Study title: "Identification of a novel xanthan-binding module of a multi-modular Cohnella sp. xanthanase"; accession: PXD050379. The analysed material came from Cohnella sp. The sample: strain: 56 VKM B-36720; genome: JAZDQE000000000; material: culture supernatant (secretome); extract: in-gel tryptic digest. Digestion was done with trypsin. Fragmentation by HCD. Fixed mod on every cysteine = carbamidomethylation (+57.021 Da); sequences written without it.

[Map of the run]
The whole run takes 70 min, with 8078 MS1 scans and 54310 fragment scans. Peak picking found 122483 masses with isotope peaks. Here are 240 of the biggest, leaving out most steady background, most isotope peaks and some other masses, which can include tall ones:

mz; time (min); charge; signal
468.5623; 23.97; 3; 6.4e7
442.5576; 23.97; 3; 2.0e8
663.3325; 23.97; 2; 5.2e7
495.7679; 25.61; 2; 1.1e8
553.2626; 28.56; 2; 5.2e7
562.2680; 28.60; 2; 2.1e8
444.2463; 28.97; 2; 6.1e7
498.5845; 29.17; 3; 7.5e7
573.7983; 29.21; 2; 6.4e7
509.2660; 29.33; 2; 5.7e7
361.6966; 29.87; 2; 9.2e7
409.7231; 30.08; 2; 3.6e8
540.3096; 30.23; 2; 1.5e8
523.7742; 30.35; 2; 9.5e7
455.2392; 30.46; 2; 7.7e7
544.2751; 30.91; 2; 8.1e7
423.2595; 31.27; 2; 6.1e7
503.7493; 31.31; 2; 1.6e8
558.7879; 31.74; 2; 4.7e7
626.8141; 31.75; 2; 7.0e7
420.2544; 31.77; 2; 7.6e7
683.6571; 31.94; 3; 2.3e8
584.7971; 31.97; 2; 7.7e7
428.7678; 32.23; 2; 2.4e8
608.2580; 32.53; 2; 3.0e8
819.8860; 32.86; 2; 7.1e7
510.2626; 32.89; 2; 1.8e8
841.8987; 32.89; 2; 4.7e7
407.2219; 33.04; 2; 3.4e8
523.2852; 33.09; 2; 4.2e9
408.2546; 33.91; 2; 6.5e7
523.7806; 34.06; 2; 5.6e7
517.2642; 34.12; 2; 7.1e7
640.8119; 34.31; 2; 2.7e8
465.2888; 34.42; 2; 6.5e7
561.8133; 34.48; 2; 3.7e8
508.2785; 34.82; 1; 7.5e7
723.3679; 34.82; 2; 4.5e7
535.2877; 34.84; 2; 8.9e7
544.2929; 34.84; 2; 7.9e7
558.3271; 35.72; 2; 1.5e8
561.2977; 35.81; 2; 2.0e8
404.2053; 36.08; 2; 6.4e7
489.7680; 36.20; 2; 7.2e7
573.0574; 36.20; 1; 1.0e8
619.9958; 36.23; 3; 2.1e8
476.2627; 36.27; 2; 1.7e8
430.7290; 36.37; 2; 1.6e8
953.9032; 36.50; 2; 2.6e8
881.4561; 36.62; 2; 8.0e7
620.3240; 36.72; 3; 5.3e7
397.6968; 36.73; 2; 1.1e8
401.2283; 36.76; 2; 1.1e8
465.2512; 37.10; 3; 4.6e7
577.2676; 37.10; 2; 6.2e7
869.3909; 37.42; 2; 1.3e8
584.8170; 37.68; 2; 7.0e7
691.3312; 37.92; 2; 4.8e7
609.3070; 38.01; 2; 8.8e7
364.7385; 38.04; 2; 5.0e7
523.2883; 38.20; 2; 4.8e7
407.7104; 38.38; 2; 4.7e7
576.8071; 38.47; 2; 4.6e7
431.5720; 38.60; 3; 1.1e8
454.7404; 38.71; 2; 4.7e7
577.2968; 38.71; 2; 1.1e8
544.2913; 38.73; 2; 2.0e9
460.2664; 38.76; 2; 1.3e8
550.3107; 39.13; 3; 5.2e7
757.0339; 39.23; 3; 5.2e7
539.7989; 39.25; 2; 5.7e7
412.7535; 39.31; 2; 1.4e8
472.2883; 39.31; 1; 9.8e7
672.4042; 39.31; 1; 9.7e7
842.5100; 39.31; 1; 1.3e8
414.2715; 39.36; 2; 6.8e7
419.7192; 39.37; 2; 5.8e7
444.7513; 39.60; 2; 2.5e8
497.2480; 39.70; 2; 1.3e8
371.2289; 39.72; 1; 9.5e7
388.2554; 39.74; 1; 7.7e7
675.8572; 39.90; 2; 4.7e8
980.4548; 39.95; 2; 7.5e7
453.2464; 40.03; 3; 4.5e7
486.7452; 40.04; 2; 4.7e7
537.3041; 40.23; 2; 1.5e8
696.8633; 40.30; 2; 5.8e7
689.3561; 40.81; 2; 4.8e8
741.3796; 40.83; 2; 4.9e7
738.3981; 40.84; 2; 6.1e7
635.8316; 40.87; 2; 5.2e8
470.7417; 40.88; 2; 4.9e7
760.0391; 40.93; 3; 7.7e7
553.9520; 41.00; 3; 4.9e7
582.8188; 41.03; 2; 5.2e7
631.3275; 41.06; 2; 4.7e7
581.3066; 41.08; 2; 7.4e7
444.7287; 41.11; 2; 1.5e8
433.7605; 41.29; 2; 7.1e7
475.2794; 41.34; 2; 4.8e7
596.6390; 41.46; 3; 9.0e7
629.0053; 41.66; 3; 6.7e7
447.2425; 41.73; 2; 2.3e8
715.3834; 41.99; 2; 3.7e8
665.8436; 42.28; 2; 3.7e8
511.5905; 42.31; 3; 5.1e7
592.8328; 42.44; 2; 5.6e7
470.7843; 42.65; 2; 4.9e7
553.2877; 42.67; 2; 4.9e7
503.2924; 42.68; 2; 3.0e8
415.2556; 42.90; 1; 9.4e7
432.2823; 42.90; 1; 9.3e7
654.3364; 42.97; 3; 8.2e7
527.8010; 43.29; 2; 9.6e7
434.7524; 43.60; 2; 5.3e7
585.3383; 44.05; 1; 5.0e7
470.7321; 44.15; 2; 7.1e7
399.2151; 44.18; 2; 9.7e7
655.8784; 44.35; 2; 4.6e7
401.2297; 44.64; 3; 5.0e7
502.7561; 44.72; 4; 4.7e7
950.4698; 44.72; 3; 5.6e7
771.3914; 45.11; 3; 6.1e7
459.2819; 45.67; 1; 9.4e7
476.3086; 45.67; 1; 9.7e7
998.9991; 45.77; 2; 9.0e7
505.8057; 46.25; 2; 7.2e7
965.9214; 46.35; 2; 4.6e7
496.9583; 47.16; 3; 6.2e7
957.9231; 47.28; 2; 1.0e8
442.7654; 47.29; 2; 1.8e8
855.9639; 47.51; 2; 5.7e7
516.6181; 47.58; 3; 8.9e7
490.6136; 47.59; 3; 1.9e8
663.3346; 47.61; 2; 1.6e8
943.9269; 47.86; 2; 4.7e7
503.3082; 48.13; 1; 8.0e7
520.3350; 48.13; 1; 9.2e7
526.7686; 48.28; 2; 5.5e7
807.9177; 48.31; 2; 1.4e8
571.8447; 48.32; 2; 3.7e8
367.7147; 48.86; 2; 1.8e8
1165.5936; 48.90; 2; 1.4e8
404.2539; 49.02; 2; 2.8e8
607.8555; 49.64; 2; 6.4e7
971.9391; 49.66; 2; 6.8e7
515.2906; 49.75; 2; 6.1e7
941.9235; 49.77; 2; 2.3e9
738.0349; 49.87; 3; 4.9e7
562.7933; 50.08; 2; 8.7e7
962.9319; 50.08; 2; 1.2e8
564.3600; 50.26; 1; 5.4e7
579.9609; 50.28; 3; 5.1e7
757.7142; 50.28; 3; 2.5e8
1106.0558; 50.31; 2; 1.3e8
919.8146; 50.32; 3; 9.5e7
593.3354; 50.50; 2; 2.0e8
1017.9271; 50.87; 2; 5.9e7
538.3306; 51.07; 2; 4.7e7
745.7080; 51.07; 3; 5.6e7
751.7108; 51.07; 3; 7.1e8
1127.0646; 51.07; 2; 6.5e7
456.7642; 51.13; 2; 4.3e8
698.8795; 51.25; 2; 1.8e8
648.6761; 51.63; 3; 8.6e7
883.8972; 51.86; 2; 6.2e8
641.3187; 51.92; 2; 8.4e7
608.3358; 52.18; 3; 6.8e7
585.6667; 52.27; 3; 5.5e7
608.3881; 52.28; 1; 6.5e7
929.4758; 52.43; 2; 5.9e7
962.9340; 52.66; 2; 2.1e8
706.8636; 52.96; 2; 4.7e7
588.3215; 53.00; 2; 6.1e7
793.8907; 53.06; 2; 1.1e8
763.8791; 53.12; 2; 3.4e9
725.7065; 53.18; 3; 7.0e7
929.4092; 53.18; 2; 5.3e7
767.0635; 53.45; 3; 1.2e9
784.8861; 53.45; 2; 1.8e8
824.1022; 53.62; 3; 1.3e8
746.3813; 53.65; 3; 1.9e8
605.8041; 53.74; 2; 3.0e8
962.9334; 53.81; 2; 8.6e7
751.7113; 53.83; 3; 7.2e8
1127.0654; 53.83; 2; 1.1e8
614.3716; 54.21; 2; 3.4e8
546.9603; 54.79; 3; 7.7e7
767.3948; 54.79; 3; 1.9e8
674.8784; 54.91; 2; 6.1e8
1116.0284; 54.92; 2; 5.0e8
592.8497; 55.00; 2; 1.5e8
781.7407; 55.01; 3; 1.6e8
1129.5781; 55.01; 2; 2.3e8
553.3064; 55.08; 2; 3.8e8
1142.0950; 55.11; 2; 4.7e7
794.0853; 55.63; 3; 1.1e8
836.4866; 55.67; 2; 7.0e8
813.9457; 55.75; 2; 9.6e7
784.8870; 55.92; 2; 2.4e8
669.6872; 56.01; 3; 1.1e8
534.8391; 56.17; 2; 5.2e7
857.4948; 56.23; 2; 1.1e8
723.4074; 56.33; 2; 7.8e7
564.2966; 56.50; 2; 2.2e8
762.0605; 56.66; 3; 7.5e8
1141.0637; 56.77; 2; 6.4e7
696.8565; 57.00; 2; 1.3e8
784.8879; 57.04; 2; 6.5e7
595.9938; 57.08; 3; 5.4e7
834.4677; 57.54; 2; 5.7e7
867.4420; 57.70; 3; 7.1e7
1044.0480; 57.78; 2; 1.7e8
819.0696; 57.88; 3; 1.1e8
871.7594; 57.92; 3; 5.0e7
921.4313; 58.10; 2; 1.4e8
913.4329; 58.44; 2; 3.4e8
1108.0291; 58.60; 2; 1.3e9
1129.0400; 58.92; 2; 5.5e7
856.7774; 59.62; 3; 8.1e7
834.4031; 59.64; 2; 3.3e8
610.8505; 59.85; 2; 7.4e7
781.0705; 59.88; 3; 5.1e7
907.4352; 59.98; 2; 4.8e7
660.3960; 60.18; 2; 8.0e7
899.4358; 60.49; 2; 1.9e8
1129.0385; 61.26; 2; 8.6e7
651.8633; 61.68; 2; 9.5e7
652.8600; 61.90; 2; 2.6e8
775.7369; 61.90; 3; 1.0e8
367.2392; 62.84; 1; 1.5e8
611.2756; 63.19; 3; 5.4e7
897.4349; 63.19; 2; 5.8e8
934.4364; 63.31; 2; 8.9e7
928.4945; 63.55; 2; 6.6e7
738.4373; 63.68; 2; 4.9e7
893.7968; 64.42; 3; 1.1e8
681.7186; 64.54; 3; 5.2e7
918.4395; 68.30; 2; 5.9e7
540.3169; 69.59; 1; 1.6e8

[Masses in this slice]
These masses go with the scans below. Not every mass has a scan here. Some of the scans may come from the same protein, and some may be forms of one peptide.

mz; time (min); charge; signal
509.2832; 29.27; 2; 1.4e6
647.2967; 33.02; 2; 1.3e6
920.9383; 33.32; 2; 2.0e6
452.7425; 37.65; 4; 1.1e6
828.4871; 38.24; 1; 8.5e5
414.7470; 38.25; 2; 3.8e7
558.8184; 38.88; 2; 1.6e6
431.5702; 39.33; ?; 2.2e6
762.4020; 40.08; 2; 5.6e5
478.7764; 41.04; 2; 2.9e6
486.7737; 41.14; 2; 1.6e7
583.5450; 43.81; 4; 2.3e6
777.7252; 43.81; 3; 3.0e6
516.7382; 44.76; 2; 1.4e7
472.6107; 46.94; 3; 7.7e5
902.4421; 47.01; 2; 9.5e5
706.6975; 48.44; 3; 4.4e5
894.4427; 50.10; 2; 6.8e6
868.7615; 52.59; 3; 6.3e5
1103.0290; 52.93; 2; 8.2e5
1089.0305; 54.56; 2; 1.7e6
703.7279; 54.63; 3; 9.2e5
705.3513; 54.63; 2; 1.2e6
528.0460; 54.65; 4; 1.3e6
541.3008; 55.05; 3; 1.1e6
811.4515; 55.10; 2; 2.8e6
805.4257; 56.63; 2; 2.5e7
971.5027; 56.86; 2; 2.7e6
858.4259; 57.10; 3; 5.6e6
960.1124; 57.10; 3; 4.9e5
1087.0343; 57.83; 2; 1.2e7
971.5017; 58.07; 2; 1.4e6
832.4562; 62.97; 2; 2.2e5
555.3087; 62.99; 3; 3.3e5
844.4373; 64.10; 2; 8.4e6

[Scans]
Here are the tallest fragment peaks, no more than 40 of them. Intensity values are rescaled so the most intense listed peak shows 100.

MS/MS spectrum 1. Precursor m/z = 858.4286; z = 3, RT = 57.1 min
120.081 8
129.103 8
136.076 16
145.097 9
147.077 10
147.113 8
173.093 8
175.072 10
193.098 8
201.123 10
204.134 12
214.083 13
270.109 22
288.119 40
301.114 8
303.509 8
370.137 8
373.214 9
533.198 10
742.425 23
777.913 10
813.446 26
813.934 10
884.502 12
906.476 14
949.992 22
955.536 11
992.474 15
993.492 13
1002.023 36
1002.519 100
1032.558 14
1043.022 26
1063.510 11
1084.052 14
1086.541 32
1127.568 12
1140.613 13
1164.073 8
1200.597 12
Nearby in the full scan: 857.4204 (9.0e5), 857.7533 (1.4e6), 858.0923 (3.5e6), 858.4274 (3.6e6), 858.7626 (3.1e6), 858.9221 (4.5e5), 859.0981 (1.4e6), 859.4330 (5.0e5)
Likeliest peptide: ATDLSGEAWATDVVNSAAAPARVDGK picked at isotope +1
Assignment confidence: fairly confident
Source protein: Extracellular solute-binding protein (KB449_26640, A0ABT6TP79, Cohnella hashimotonis)
Peak labels: 129.103 y1-H2O | 145.097 a2 | 147.113 y1 | 173.093 b2 | 201.123 int. LS | 204.134 y2 | 270.109 b3-H2O | 288.119 b3 | 742.425 y7 | 884.502 y9 | 949.992 y19++ | 955.536 y10 | 1043.022 y21++ | 1086.541 y22++ | 1127.568 b23++ | 1200.597 y24++

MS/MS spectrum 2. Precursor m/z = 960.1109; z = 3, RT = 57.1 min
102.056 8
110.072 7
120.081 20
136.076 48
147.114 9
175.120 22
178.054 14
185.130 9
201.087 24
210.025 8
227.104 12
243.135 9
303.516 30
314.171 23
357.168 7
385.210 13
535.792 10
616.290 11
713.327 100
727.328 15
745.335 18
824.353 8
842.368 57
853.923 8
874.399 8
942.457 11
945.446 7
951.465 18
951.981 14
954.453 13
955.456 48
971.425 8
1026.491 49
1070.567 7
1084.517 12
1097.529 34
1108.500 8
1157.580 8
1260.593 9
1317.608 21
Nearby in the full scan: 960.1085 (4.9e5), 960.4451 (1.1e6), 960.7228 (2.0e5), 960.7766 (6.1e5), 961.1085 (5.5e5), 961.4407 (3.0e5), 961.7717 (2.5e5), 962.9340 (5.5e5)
Likeliest peptide: AEIASGSEPEIFNSEGYAALEPYYDR
Assignment confidence: confident
Source protein: Extracellular solute-binding protein (KB449_26640, A0ABT6TP79, Cohnella hashimotonis)
Peak labels: 102.056 E immonium | 120.081 F immonium | 136.076 Y immonium | 175.120 y1 | 185.130 int. IA | 201.087 b2 | 227.104 int. EP | 243.135 int. EI | 314.171 b3 | 357.168 y5++ | 385.210 b4 | 616.290 b7 | 713.327 y5 | 727.328 b8-H2O | 745.335 b8 | 842.368 y6 | 945.446 y16-H2O++ | 954.453 y16++ | 955.456 y7 | 971.425 b10 | 1026.491 y8 | 1084.517 b11 | 1097.529 y9 | 1260.593 y10 | 1317.608 y11

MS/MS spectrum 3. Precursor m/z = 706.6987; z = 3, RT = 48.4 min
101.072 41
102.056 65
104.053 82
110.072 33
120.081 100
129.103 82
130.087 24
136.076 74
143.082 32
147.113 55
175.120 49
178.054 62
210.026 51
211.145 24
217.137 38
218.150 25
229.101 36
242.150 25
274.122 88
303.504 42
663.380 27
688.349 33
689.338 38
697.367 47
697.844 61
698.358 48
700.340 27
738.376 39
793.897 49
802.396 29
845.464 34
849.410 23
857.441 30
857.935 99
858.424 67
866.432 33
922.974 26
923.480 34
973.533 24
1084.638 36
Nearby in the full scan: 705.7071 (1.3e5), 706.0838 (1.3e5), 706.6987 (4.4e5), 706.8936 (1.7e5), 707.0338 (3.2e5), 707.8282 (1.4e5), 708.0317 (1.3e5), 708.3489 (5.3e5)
Likeliest peptide: AAMIQQGNW(diox)IQGDIDKVAK
Assignment confidence: fairly confident
Source protein: Extracellular solute-binding protein (KB449_26640, A0ABT6TP79, Cohnella hashimotonis)
Peak labels: 101.072 Q immonium | 104.053 M immonium | 129.103 y1-H2O | 130.087 y1-NH3 | 143.082 b2 | 147.113 y1 | 218.150 y2 | 274.122 b3 | 700.340 b7 | 738.376 y13++ | 793.897 y14-NH3++ | 802.396 y14++ | 845.464 y8 | 857.441 y15-H2O++ | 857.935 y15-NH3++ | 866.432 y15++ | 922.974 y16++ | 923.480 y16++ M+1 | 973.533 y9

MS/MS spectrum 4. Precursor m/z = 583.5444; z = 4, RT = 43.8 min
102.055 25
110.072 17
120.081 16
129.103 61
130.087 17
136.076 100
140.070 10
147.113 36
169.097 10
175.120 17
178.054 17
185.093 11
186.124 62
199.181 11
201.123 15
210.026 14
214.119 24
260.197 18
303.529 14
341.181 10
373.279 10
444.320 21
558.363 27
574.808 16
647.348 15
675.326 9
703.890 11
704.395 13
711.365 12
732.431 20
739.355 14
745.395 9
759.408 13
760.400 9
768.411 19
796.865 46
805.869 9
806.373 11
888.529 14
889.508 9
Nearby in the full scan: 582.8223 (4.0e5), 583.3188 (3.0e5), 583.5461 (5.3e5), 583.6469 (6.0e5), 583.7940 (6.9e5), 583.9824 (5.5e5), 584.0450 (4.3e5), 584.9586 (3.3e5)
Likeliest peptide: ETGVKVDVETHGGGEDYNALLK
Assignment confidence: fairly confident
Source protein: Extracellular solute-binding protein (KB449_26640, A0ABT6TP79, Cohnella hashimotonis)
Peak labels: 102.055 a1 | 110.072 H immonium | 129.103 y1-H2O | 130.087 y1-NH3 | 136.076 Y immonium | 147.113 y1 | 260.197 y2 | 373.279 y3 | 444.320 y4 | 558.363 y5 | 675.326 b14-NH3++ | 704.395 y6-NH3 | 711.365 b7-H2O | 739.355 b15-H2O++ | 796.865 b16-H2O++ | 805.869 b16++ | 806.373 b16++ M+1

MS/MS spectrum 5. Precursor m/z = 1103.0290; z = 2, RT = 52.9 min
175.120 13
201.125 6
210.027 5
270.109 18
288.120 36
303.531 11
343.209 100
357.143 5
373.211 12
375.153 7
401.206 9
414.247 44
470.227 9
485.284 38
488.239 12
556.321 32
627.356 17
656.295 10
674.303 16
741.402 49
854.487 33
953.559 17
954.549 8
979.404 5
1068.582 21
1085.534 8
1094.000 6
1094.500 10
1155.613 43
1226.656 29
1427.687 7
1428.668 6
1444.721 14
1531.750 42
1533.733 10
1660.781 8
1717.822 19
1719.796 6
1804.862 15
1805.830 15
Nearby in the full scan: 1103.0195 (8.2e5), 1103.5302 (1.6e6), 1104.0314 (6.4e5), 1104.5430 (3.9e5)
Likeliest peptide: ATDLSGEAW(diox)ATDVVNSAAAPAR
Assignment confidence: doubtful
Source protein: Extracellular solute-binding protein (KB449_26640, A0ABT6TP79, Cohnella hashimotonis), if the peptide is right
Peak labels: 175.120 y1 | 201.125 int. LS | 270.109 b3-H2O | 288.120 b3 | 343.209 y3 | 373.211 a4 | 401.206 b4 | 414.247 y4 | 470.227 b5-H2O | 485.284 y5 | 488.239 b5 | 556.321 y6 | 656.295 b7-H2O | 674.303 b7 | 1531.750 y15 | 1660.781 y16 | 1717.822 y17 | 1804.862 y18

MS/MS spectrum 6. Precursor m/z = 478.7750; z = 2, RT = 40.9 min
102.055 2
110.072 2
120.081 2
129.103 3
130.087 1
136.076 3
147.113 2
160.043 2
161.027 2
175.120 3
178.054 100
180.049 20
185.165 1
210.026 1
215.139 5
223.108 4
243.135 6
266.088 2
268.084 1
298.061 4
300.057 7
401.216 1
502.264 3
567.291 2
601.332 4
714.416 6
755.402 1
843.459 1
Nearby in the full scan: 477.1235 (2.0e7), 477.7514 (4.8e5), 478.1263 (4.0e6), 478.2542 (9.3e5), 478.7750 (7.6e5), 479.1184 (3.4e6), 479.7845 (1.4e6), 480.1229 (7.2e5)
Likeliest peptide: LEIVTPER
Assignment confidence: confident
Source protein: ATP synthase epsilon chain (atpC, A0ABT6TTS1, Cohnella hashimotonis)
Peak labels: 102.055 E immonium | 175.120 y1 | 215.139 a2 | 243.135 b2 | 401.216 y3 | 502.264 y4 | 601.332 y5 | 714.416 y6 | 843.459 y7

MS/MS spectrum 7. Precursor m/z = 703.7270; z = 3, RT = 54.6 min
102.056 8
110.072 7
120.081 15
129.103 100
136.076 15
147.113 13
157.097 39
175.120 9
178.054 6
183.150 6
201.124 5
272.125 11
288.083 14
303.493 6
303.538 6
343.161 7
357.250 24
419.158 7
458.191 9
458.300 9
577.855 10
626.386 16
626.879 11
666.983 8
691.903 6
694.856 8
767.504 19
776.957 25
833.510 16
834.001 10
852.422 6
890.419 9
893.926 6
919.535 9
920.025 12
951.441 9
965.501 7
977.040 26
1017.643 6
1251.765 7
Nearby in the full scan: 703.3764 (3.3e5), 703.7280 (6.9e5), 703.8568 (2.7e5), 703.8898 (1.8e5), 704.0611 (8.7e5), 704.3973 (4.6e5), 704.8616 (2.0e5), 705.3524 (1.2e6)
Likeliest peptide: GVDGDLGIMPHHIPLVTPLK
Assignment confidence: confident
Source protein: ATP synthase epsilon chain (atpC, A0ABT6TTS1, Cohnella hashimotonis)
Peak labels: 110.072 H immonium | 129.103 a2 | 147.113 y1 | 157.097 b2 | 201.124 int. VT | 272.125 b3 | 288.083 int. DGD | 343.161 int. GDLG | 357.250 y3 | 458.300 y4 | 577.855 y10++ | 626.386 y11++ | 691.903 y12++ | 767.504 y7 | 776.957 y14++ | 833.510 y15++ | 919.535 y17++ | 977.040 y18++ | 1017.643 y9 | 1251.765 y11

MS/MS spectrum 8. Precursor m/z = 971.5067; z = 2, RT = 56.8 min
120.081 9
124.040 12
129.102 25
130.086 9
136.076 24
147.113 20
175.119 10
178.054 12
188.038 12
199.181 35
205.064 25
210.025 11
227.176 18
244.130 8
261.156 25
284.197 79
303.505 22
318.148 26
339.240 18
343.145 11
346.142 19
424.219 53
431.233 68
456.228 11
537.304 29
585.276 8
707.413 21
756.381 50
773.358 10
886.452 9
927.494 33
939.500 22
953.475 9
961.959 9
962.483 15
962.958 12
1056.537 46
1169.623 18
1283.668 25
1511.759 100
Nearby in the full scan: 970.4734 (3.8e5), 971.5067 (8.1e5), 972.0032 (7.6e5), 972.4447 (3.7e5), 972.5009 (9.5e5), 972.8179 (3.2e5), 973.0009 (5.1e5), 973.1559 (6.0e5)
Likeliest peptide: unassigned

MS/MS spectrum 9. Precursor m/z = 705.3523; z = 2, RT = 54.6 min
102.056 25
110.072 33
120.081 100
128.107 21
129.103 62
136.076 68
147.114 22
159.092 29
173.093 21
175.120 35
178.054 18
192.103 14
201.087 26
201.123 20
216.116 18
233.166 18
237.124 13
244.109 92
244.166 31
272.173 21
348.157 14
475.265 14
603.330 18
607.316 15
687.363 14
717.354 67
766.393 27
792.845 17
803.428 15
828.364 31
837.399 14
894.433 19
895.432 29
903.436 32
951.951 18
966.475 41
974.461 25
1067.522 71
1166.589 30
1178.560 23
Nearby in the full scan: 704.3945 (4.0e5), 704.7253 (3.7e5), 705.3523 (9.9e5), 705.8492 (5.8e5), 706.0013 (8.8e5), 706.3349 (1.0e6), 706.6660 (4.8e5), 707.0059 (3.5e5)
Likeliest peptide: GWVTAEYAM(ox)LPR
Assignment confidence: confident
Source protein: Ribonuclease PH (rph, A0ABT6TDC4, Cohnella hashimotonis)
Peak labels: 102.056 E immonium | 136.076 Y immonium | 159.092 W immonium | 175.120 y1 | 216.116 a2 | 244.109 b2 | 272.173 y2 | 603.330 y5 | 766.393 y6 | 895.432 y7 | 966.475 y8 | 1067.522 y9 | 1166.589 y10

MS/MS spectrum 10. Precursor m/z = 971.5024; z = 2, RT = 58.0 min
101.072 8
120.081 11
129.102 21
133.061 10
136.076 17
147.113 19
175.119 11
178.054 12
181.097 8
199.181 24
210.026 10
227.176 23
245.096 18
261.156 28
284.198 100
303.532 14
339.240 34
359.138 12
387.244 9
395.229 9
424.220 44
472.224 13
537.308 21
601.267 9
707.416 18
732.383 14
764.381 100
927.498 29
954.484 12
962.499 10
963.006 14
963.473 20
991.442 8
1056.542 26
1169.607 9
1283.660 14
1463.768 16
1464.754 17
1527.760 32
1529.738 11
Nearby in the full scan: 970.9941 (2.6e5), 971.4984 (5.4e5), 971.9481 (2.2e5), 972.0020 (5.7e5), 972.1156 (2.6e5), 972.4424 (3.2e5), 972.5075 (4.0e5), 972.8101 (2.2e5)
Likeliest peptide: unassigned

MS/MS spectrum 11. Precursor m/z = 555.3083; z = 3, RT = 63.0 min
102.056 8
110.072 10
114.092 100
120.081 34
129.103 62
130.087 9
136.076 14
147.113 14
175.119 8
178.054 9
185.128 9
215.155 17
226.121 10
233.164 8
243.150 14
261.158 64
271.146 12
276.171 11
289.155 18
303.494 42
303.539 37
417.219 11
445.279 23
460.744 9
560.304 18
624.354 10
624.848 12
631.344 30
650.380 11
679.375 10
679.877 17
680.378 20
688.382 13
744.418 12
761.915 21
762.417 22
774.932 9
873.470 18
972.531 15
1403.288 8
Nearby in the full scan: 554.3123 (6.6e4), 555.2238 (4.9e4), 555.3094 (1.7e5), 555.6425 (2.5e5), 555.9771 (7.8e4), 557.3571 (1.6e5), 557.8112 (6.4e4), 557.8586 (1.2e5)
Likeliest peptide: (ac)-VFQFKVEIADALNK
Assignment confidence: fairly confident
Source protein: Extracellular solute-binding protein (KB449_26640, A0ABT6TP79, Cohnella hashimotonis)
Peak labels: 102.056 E immonium | 114.092 a1 | 120.081 F immonium | 129.103 y1-H2O | 130.087 y1-NH3 | 147.113 y1 | 185.128 int. IA | 261.158 y2 | 271.146 b2-H2O | 276.171 int. FK | 289.155 b2 | 417.219 b3 | 445.279 y4 | 460.744 b7++ | 560.304 y5 | 624.354 y11++ | 631.344 y6 | 679.375 y12-H2O++ | 679.877 y12-NH3++ | 680.378 y12-NH3++ M+1 | 688.382 y12++ | 744.418 y7 | 761.915 y13++ | 762.417 y13++ M+1 | 873.470 y8 | 972.531 y9

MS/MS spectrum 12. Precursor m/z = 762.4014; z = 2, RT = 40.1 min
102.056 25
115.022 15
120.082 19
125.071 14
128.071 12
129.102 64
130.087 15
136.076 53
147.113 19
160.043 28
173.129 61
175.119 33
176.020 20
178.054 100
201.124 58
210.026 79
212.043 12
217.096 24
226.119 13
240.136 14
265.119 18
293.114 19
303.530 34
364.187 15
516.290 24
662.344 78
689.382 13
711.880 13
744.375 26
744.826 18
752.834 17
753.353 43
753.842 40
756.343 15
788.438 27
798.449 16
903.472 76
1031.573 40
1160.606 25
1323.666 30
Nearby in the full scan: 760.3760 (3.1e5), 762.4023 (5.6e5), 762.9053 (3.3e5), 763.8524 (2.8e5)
Likeliest peptide: no confident match

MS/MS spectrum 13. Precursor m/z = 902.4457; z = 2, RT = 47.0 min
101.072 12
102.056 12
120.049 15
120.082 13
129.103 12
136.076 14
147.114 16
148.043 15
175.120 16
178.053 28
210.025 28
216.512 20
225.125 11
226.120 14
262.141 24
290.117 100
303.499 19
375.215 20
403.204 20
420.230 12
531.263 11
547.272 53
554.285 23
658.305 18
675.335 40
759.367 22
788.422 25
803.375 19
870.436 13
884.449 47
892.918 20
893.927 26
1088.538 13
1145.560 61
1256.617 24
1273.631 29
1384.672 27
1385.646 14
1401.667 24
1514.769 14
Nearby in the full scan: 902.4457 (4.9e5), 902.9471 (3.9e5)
Likeliest peptide: AAM(ox)IQQGNWIQGDIDK
Assignment confidence: confident
Source protein: Extracellular solute-binding protein (KB449_26640, A0ABT6TP79, Cohnella hashimotonis)
Peak labels: 101.072 Q immonium | 129.103 y1-H2O | 147.114 y1 | 226.120 b3-CH4SO | 262.141 y2 | 290.117 b3 | 403.204 b4 | 531.263 b5 | 547.272 y5 | 658.305 y6-NH3 | 675.335 y6 | 788.422 y7 | 893.927 precursor-NH3++ | 1088.538 y9 | 1145.560 y10 | 1256.617 y11-NH3 | 1273.631 y11 | 1384.672 y12-NH3 | 1401.667 y12 | 1514.769 y13

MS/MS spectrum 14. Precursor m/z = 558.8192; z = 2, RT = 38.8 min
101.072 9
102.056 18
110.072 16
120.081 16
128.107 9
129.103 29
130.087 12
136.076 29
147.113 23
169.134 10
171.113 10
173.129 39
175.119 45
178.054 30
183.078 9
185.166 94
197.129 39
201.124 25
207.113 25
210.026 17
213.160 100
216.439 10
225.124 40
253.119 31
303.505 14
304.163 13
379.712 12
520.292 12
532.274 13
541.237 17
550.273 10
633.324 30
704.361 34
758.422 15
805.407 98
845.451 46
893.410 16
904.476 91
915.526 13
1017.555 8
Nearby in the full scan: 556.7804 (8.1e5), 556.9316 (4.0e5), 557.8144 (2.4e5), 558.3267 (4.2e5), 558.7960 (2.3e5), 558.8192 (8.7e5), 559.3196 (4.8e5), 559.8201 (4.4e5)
Likeliest peptide: VLVTATVEER
Assignment confidence: confident
Source protein: Ribonuclease PH (rph, A0ABT6TDC4, Cohnella hashimotonis)
Peak labels: 102.056 E immonium | 173.129 int. VT-CO | 175.119 y1 | 185.166 a2 | 201.124 int. VT | 213.160 b2 | 304.163 y2 | 532.274 y4 | 633.324 y5 | 704.361 y6 | 805.407 y7 | 904.476 y8 | 1017.555 y9

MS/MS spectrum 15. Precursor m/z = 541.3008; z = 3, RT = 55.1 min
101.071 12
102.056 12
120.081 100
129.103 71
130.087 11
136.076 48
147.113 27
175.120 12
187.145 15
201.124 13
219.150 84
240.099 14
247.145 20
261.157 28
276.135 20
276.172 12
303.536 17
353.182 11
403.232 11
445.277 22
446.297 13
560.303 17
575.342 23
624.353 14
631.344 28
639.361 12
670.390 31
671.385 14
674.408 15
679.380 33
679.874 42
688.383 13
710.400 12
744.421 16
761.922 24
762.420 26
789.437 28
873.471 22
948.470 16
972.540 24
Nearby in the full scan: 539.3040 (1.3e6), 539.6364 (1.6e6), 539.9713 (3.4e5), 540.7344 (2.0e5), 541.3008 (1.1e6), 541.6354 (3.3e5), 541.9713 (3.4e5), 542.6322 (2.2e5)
Relative to scan 11, the neutral mass is about 42.02 Da lighter. The peaks in common include scan 11's y5, y6, y7, y8, y9, y11++, y12++ and y13++.
Likeliest peptide: VFQFKVEIADALNK
Assignment confidence: fairly confident
Source protein: Extracellular solute-binding protein (KB449_26640, A0ABT6TP79, Cohnella hashimotonis)
Peak labels: 101.071 Q immonium | 102.056 E immonium | 120.081 F immonium | 129.103 y1-H2O | 130.087 y1-NH3 | 147.113 y1 | 219.150 a2 | 247.145 b2 | 261.157 y2 | 276.135 int. FQ | 276.172 int. FK | 445.277 y4 | 560.303 y5 | 624.353 y11++ | 631.344 y6 | 679.380 y12-H2O++ | 679.874 y12-NH3++ | 688.383 y12++ | 744.421 y7 | 761.922 y13++ | 762.420 y13++ M+1 | 873.471 y8 | 972.540 y9

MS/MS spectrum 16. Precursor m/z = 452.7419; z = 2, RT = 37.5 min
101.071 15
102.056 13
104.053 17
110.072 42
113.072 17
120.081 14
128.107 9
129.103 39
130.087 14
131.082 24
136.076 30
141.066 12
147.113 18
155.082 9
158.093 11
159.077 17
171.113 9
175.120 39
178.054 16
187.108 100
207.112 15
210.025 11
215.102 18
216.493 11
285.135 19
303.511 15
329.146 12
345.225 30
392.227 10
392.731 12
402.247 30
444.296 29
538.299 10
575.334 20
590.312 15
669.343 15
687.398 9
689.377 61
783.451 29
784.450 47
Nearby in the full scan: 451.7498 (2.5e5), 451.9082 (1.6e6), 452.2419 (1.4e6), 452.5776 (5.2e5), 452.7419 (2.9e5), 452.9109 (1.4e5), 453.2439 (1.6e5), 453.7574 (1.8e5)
Likeliest peptide: DVNMVVAR picked at isotope +1
Assignment confidence: confident
Source protein: ATP synthase epsilon chain (atpC, A0ABT6TTS1, Cohnella hashimotonis)
Peak labels: 104.053 M immonium | 158.093 y1-NH3 | 175.120 y1 | 187.108 a2 | 215.102 b2 | 329.146 b3 | 345.225 y3 | 444.296 y4 | 575.334 y5 | 689.377 y6

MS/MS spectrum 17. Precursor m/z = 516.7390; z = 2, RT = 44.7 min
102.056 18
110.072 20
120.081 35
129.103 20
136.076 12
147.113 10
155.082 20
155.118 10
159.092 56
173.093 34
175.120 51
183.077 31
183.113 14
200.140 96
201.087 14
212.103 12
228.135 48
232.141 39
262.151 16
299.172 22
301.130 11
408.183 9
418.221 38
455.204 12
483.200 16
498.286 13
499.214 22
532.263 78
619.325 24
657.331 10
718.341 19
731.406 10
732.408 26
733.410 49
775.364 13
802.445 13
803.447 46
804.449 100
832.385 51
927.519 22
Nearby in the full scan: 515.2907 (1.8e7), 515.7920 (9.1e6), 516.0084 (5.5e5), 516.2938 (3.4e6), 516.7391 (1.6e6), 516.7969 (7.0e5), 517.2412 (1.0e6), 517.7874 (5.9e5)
Likeliest peptide: EAGGWNWGR
Assignment confidence: confident
Source protein: Extracellular solute-binding protein (KB449_26640, A0ABT6TP79, Cohnella hashimotonis)
Peak labels: 102.056 a1 | 159.092 W immonium | 173.093 a2 | 175.120 y1 | 183.077 b2-H2O | 201.087 b2 | 232.141 y2 | 301.130 int. WN | 408.183 y7-NH3++ | 418.221 y3 | 483.200 b5-H2O | 532.263 y4 | 718.341 y5 | 775.364 y6 | 832.385 y7

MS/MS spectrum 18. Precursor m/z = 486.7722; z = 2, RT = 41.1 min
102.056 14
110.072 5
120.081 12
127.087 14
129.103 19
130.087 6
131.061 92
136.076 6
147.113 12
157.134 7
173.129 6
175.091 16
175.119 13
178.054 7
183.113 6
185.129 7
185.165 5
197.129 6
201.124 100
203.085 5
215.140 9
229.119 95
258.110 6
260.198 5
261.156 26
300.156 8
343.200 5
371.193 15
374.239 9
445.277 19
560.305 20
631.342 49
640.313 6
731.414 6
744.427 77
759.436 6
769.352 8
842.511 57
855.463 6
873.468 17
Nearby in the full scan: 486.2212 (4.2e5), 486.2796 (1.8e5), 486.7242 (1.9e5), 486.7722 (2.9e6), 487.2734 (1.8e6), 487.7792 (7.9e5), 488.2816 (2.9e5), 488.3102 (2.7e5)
Relative to scan 15, the neutral mass is about 649.35 Da lighter. Shared peaks include that scan's y1, y2, y4, y5, y6, y7 and y8.
Likeliest peptide: VEIADALNK
Assignment confidence: confident
Source protein: Extracellular solute-binding protein (KB449_26640, A0ABT6TP79, Cohnella hashimotonis)
Peak labels: 102.056 E immonium | 129.103 y1-H2O | 130.087 y1-NH3 | 147.113 y1 | 157.134 int. IA-CO | 185.129 int. IA | 201.124 a2 | 229.119 b2 | 258.110 int. ADA | 261.156 y2 | 300.156 int. IAD | 371.193 int. IADA | 374.239 y3 | 445.277 y4 | 560.305 y5 | 631.342 y6 | 744.427 y7 | 855.463 y8-H2O | 873.468 y8

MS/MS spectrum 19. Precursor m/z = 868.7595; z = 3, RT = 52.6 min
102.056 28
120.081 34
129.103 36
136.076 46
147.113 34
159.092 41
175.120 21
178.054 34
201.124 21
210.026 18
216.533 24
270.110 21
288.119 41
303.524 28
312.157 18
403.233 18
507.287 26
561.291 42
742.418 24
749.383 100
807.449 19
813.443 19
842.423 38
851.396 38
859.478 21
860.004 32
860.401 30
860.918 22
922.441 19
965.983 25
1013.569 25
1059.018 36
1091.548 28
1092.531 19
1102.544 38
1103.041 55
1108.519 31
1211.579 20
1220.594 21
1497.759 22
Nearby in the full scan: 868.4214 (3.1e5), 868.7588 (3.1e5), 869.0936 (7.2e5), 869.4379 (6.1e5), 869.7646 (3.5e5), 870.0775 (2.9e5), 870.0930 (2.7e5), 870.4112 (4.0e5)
Likeliest peptide: ATDLSGEAW(diox)ATDVVNSAAAPARVDGK
Assignment confidence: doubtful
Source protein: Extracellular solute-binding protein (KB449_26640, A0ABT6TP79, Cohnella hashimotonis), if the peptide is right
Peak labels: 102.056 E immonium | 129.103 y1-H2O | 147.113 y1 | 159.092 W immonium | 270.110 b3-H2O | 288.119 b3 | 742.418 y7 | 965.983 y19++ | 1059.018 y21++ | 1102.544 y22++ | 1103.041 y22++ M+1

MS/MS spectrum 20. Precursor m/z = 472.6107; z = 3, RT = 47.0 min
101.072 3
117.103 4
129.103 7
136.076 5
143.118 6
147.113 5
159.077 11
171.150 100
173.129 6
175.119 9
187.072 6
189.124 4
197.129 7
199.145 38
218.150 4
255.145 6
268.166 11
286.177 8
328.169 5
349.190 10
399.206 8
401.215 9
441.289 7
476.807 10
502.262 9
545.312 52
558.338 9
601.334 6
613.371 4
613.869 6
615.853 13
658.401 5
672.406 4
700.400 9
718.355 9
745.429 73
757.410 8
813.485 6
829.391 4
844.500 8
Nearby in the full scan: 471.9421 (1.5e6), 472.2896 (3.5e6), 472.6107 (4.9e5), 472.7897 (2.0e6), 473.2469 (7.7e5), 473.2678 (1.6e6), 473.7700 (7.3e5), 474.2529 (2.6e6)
Likeliest peptide: STLRLEIVTPER picked at isotope +2
Assignment confidence: fairly confident
Source protein: ATP synthase epsilon chain (atpC, A0ABT6TTS1, Cohnella hashimotonis)
Peak labels: 175.119 y1 | 401.215 y3 | 502.262 y4 | 601.334 y5 | 613.371 y10++ | 613.869 y10++ M+1 | 672.406 a6 | 700.400 b6 | 813.485 b7

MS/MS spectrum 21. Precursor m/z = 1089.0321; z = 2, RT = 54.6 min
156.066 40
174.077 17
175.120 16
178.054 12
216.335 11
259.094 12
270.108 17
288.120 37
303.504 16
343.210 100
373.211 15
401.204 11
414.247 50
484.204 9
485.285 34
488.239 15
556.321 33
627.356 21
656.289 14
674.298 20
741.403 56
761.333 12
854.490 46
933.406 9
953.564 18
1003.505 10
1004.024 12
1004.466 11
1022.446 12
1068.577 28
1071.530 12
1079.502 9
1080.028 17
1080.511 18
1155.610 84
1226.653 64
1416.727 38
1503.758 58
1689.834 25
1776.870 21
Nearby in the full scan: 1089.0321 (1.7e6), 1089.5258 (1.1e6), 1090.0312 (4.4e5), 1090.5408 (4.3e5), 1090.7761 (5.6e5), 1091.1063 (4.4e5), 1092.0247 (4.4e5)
Likeliest peptide: ATDLSGEAW(kyn)ATDVVNSAAAPAR
Assignment confidence: doubtful
Source protein: Extracellular solute-binding protein (KB449_26640, A0ABT6TP79, Cohnella hashimotonis), if the peptide is right
Peak labels: 175.120 y1 | 270.108 b3-H2O | 288.120 b3 | 343.210 y3 | 373.211 a4 | 401.204 b4 | 414.247 y4 | 485.285 y5 | 488.239 b5 | 556.321 y6 | 656.289 b7-H2O | 674.298 b7 | 1080.028 precursor-H2O++ | 1080.511 precursor-NH3++ | 1503.758 y15 | 1689.834 y17 | 1776.870 y18

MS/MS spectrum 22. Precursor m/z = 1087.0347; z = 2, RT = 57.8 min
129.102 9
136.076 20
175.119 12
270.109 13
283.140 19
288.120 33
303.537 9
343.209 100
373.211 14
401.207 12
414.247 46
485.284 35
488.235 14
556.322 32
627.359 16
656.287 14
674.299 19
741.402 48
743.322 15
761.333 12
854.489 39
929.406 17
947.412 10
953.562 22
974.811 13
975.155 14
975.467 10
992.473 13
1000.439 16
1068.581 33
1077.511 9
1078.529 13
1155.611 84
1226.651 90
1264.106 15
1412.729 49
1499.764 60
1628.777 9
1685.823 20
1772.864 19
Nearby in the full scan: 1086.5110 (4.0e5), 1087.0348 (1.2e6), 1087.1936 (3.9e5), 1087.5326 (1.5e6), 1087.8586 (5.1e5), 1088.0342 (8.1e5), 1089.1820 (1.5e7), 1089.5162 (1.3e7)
Likeliest peptide: ATDLSGEAWATDVVNSAAAPAR
Assignment confidence: fairly confident
Source protein: Extracellular solute-binding protein (KB449_26640, A0ABT6TP79, Cohnella hashimotonis)
Peak labels: 175.119 y1 | 270.109 b3-H2O | 288.120 b3 | 343.209 y3 | 373.211 a4 | 401.207 b4 | 414.247 y4 | 485.284 y5 | 488.235 b5 | 556.322 y6 | 656.287 b7-H2O | 674.299 b7 | 992.473 y20-NH3++ | 1499.764 y15 | 1685.823 y17 | 1772.864 y18

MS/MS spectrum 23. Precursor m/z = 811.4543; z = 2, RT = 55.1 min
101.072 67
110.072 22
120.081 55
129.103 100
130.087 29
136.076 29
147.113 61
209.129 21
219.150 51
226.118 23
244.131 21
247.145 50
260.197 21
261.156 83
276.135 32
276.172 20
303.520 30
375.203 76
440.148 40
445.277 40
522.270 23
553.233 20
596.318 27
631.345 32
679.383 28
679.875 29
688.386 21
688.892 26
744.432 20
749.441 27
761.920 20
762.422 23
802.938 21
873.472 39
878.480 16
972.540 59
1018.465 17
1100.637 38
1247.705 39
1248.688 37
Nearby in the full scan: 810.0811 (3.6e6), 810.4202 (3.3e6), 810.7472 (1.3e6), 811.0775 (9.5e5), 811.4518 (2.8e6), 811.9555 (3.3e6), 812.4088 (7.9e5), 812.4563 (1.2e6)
The same neutral mass as scan 15, in a different charge state and at about the same time. The peaks in common include that scan's y2, y4, y6, y7, y8, y9, y12++ and y13++.
Likeliest peptide: VFQFKVEIADALNK
Assignment confidence: confident
Source protein: Extracellular solute-binding protein (KB449_26640, A0ABT6TP79, Cohnella hashimotonis)
Peak labels: 101.072 Q immonium | 120.081 F immonium | 129.103 y1-H2O | 130.087 y1-NH3 | 147.113 y1 | 219.150 a2 | 244.131 y2-NH3 | 247.145 b2 | 261.156 y2 | 276.135 int. FQ | 276.172 int. FK | 375.203 b3 | 445.277 y4 | 522.270 b4 | 631.345 y6 | 679.383 y12-H2O++ | 679.875 y12-NH3++ | 688.386 y12++ | 688.892 y12++ M+1 | 744.432 y7 | 749.441 b6 | 761.920 y13++ | 762.422 y13++ M+1 | 802.938 precursor-NH3++ | 873.472 y8 | 878.480 b7 | 972.540 y9 | 1100.637 y10 | 1247.705 y11

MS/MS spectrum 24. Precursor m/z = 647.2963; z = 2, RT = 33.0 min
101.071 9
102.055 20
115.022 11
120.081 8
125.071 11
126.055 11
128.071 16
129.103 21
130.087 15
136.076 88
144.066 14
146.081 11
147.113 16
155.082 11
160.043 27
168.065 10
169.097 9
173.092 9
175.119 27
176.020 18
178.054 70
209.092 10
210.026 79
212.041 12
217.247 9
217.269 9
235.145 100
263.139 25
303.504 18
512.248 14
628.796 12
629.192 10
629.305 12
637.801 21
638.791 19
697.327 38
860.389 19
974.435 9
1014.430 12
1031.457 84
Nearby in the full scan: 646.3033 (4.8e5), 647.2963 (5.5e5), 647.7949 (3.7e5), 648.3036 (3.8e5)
Likeliest peptide: YVGNYGQYSSR
Assignment confidence: confident
Source protein: Gfo/Idh/MocA family oxidoreductase (KB449_09920, A0ABT6TH65, Cohnella hashimotonis)
Peak labels: 101.071 Q immonium | 136.076 Y immonium | 175.119 y1 | 235.145 a2 | 263.139 b2 | 512.248 y4 | 638.791 precursor-NH3++ | 697.327 y6 | 860.389 y7 | 974.435 y8 | 1014.430 b9-H2O | 1031.457 y9

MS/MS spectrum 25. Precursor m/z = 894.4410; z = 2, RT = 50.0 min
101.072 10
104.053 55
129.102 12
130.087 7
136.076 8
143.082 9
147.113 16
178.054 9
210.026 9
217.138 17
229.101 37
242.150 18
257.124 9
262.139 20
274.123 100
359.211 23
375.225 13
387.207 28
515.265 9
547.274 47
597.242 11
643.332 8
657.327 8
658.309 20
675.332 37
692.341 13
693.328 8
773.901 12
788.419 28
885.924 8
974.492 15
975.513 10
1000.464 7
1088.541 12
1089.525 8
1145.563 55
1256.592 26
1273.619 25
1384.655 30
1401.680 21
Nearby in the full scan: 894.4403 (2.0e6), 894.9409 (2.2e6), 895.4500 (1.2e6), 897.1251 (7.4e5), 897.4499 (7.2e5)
Relative to scan 13, the neutral mass is about 16.01 Da lighter. Recurring here: scan 13's y2, y5, y6, y7, y9, y10, y11 and y12. Moved by the same mass: scan 13's b5 to 515.265.
Likeliest peptide: AAMIQQGNWIQGDIDK
Assignment confidence: confident
Source protein: Extracellular solute-binding protein (KB449_26640, A0ABT6TP79, Cohnella hashimotonis)
Peak labels: 101.072 Q immonium | 104.053 M immonium | 129.102 y1-H2O | 130.087 y1-NH3 | 143.082 b2 | 147.113 y1 | 242.150 int. IQ | 257.124 int. QQ | 262.139 y2 | 274.123 b3 | 359.211 a4 | 375.225 y3 | 387.207 b4 | 515.265 b5 | 547.274 y5 | 657.327 y6-H2O | 658.309 y6-NH3 | 675.332 y6 | 692.341 y12-H2O++ | 788.419 y7 | 885.924 precursor-NH3++ | 974.492 y8 | 1000.464 b9 | 1088.541 y9 | 1145.563 y10 | 1256.592 y11-NH3 | 1273.619 y11 | 1384.655 y12-NH3 | 1401.680 y12

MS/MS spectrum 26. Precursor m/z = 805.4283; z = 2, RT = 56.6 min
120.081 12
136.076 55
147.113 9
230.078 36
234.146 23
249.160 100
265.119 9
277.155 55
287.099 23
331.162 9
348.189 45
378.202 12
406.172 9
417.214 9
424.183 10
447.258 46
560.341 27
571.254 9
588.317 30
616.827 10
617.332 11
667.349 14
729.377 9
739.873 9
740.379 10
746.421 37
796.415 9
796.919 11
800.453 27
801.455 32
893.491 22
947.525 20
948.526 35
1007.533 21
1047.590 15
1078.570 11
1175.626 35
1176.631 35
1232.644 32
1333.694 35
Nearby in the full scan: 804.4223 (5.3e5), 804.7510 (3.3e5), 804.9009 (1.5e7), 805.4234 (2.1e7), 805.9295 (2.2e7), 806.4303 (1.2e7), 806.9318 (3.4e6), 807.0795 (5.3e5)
Likeliest peptide: IYTGPANFWIVNSK
Assignment confidence: confident
Source protein: Extracellular solute-binding protein (KB449_26640, A0ABT6TP79, Cohnella hashimotonis)
Peak labels: 120.081 F immonium | 136.076 Y immonium | 147.113 y1 | 234.146 y2 | 249.160 a2 | 265.119 int. YT | 277.155 b2 | 331.162 y3-NH3 | 348.189 y3 | 378.202 b3 | 417.214 b4-H2O | 447.258 y4 | 560.341 y5 | 588.317 y10++ | 616.827 y11++ | 617.332 y11++ M+1 | 667.349 y12++ | 729.377 int. PANFWI | 739.873 y13-H2O++ | 740.379 y13-H2O++ M+1 | 746.421 y6 | 796.415 precursor-H2O++ | 796.919 precursor-H2O++ M+1 | 893.491 y7 | 1007.533 y8 | 1078.570 y9 | 1175.626 y10 | 1176.631 y10 M+1 | 1232.644 y11 | 1333.694 y12

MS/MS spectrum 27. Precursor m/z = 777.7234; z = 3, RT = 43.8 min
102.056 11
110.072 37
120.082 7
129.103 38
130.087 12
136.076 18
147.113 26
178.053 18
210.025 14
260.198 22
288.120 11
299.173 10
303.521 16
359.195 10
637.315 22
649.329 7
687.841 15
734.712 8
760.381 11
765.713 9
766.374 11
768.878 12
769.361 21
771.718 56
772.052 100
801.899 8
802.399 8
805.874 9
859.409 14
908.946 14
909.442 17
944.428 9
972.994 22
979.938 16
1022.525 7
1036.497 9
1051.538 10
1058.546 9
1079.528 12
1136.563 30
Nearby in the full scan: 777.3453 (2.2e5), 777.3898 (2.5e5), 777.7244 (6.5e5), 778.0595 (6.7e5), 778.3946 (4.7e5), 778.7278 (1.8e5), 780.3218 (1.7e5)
The same neutral mass as scan 4, at another charge and at about the same time. Recurring here: scan 4's b16++, y1 and y2.
Likeliest peptide: ETGVKVDVETHGGGEDYNALLK
Assignment confidence: confident
Source protein: Extracellular solute-binding protein (KB449_26640, A0ABT6TP79, Cohnella hashimotonis)
Peak labels: 102.056 a1 | 110.072 H immonium | 129.103 y1-H2O | 130.087 y1-NH3 | 136.076 Y immonium | 147.113 y1 | 260.198 y2 | 288.120 b3 | 299.173 b6-NH3++ | 637.315 y12++ | 687.841 y13++ | 734.712 y21+++ | 771.718 precursor-H2O+++ | 772.052 precursor-NH3+++ | 801.899 y15++ | 802.399 y15++ M+1 | 805.874 b16++ | 859.409 y16++ | 908.946 y17++ | 909.442 y17++ M+1 | 944.428 b18++ | 972.994 y18++ | 979.938 b19++ | 1022.525 y9 | 1036.497 b20++ | 1058.546 b10 | 1079.528 y10 | 1136.563 y11

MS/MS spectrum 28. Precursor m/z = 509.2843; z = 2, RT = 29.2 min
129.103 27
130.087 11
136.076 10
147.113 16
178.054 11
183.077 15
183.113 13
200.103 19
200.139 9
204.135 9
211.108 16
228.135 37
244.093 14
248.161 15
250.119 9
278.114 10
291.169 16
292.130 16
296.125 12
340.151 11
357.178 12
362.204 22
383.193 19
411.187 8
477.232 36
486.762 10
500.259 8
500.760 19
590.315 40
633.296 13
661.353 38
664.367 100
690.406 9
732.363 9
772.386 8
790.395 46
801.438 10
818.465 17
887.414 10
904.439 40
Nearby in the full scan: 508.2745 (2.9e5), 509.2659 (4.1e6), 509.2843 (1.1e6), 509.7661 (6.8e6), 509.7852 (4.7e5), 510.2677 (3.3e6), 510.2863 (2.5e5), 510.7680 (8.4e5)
Likeliest peptide: AQQTVEITK
Assignment confidence: confident
Source protein: Zinc ribbon protein (DFP98_101372, A0A3D9KTL8, Cohnella phaseoli)
Peak labels: 129.103 y1-H2O | 130.087 y1-NH3 | 147.113 y1 | 183.077 b2-NH3 | 200.103 b2 | 248.161 y2 | 690.406 y6 | 801.438 y7-NH3 | 818.465 y7

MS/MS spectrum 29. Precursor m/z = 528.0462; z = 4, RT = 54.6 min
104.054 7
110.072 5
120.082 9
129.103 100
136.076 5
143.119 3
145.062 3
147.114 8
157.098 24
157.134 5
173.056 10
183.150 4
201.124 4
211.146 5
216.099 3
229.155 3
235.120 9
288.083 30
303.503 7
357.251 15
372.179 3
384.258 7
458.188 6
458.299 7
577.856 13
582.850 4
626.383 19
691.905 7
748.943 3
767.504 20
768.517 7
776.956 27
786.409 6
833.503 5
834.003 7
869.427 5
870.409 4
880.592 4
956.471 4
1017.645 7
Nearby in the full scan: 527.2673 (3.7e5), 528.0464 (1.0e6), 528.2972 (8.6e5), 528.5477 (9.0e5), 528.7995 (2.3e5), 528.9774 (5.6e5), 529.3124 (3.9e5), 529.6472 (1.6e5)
Same neutral mass as scan 7, in a different charge state and at about the same time. The peaks in common include scan 7's y4, y7, y9, y10++, y11++, y12++, y14++ and y15++.
Likeliest peptide: GVDGDLGIMPHHIPLVTPLK
Assignment confidence: confident
Source protein: ATP synthase epsilon chain (atpC, A0ABT6TTS1, Cohnella hashimotonis)
Peak labels: 104.054 M immonium | 110.072 H immonium | 129.103 a2 | 145.062 int. DG-CO | 147.114 y1 | 157.098 b2 | 173.056 int. DG | 183.150 int. IP-CO | 201.124 int. VT | 211.146 int. IP | 235.120 int. PH | 288.083 int. DGD | 357.251 y3 | 372.179 int. PHH | 384.258 y7++ | 458.299 y4 | 577.856 y10++ | 626.383 y11++ | 691.905 y12++ | 767.504 y7 | 776.956 y14++ | 833.503 y15++ | 834.003 y15++ M+1 | 880.592 y8 | 1017.645 y9

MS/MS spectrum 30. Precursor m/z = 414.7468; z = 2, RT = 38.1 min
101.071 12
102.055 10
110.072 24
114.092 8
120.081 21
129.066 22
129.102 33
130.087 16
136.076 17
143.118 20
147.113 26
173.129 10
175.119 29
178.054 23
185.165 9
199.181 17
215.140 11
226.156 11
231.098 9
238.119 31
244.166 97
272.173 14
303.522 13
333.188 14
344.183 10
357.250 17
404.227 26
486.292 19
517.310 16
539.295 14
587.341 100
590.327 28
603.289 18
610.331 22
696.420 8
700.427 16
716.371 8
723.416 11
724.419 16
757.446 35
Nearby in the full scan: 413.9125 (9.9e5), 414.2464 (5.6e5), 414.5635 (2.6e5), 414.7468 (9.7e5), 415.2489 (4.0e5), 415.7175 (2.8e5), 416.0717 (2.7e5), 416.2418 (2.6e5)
Likeliest peptide: AGITELPK
Assignment confidence: confident
Source protein: Extracellular solute-binding protein (KB449_26640, A0ABT6TP79, Cohnella hashimotonis)
Peak labels: 101.071 a2 | 102.055 E immonium | 129.066 b2 | 129.102 y1-H2O | 130.087 y1-NH3 | 147.113 y1 | 215.140 int. IT | 226.156 y2-H2O | 231.098 int. TE | 244.166 y2 | 344.183 int. ITE | 357.250 y3 | 486.292 y4 | 587.341 y5 | 700.427 y6 | 757.446 y7

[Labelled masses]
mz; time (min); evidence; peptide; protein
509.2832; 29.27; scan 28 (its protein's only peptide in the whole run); AQQTVEITK; Zinc ribbon protein (A0A3D9KTL8) (rests on one peptide)
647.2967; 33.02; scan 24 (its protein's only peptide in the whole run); YVGNYGQYSSR; Gfo/Idh/MocA family oxidoreductase (A0ABT6TH65) (rests on one peptide)
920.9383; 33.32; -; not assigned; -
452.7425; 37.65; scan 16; DVNMVVAR picked at isotope +1; atpC
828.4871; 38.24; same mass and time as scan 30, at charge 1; AGITELPK; Extracellular solute-binding protein (A0ABT6TP79)
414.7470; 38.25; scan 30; AGITELPK; Extracellular solute-binding protein (A0ABT6TP79)
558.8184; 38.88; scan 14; VLVTATVEER; rph
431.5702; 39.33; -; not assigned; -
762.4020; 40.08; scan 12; not assigned; -
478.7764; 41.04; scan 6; LEIVTPER; atpC
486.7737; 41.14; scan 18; VEIADALNK; Extracellular solute-binding protein (A0ABT6TP79)
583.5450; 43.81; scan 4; ETGVKVDVETHGGGEDYNALLK; Extracellular solute-binding protein (A0ABT6TP79)
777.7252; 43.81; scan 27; ETGVKVDVETHGGGEDYNALLK; Extracellular solute-binding protein (A0ABT6TP79)
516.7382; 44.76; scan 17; EAGGWNWGR; Extracellular solute-binding protein (A0ABT6TP79)
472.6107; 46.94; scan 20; STLRLEIVTPER picked at isotope +2; atpC
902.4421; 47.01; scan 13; AAM(ox)IQQGNWIQGDIDK; Extracellular solute-binding protein (A0ABT6TP79)
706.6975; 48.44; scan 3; AAMIQQGNW(diox)IQGDIDKVAK; Extracellular solute-binding protein (A0ABT6TP79)
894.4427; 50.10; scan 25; AAMIQQGNWIQGDIDK; Extracellular solute-binding protein (A0ABT6TP79)
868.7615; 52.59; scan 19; ATDLSGEAW(diox)ATDVVNSAAAPARVDGK (only a guess); Extracellular solute-binding protein (A0ABT6TP79), if the peptide is right
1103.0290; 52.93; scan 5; ATDLSGEAW(diox)ATDVVNSAAAPAR (only a guess); Extracellular solute-binding protein (A0ABT6TP79), if the peptide is right
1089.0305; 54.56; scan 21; ATDLSGEAW(kyn)ATDVVNSAAAPAR (only a guess); Extracellular solute-binding protein (A0ABT6TP79), if the peptide is right
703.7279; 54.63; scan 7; GVDGDLGIMPHHIPLVTPLK; atpC
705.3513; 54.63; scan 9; GWVTAEYAM(ox)LPR; rph
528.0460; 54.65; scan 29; GVDGDLGIMPHHIPLVTPLK; atpC
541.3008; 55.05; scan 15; VFQFKVEIADALNK; Extracellular solute-binding protein (A0ABT6TP79)
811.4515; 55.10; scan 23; VFQFKVEIADALNK; Extracellular solute-binding protein (A0ABT6TP79)
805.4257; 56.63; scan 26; IYTGPANFWIVNSK; Extracellular solute-binding protein (A0ABT6TP79)
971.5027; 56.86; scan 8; not assigned; -
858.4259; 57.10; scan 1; ATDLSGEAWATDVVNSAAAPARVDGK picked at isotope +1; Extracellular solute-binding protein (A0ABT6TP79)
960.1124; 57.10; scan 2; AEIASGSEPEIFNSEGYAALEPYYDR; Extracellular solute-binding protein (A0ABT6TP79)
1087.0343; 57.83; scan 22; ATDLSGEAWATDVVNSAAAPAR; Extracellular solute-binding protein (A0ABT6TP79)
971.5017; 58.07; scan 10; not assigned; -
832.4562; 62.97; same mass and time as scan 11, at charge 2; (ac)-VFQFKVEIADALNK; Extracellular solute-binding protein (A0ABT6TP79)
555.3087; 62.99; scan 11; (ac)-VFQFKVEIADALNK; Extracellular solute-binding protein (A0ABT6TP79)
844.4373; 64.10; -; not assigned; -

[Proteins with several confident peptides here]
- Scans 1, 2, 3, 4, 11, 13, 15, 17, 18, 22, 23, 25, 26, 27 and 30: 11 peptides of Extracellular solute-binding protein (KB449_26640, A0ABT6TP79, Cohnella hashimotonis). These scans cover residues 62-75, 83-156, 179-186, 285-303, 321-334 and 391-399 of its 439 residues. Scans 5, 19 and 21 may belong here too.
- Scans 6, 7, 16, 20 and 29: 4 peptides of ATP synthase epsilon chain (atpC, A0ABT6TTS1, Cohnella hashimotonis). These scans cover residues 2-13 and 19-46 of its 133 residues.
- Scans 9 and 14: 2 peptides of Ribonuclease PH (rph, A0ABT6TDC4, Cohnella hashimotonis). These scans cover residues 37-46 and 57-68 of its 248 residues.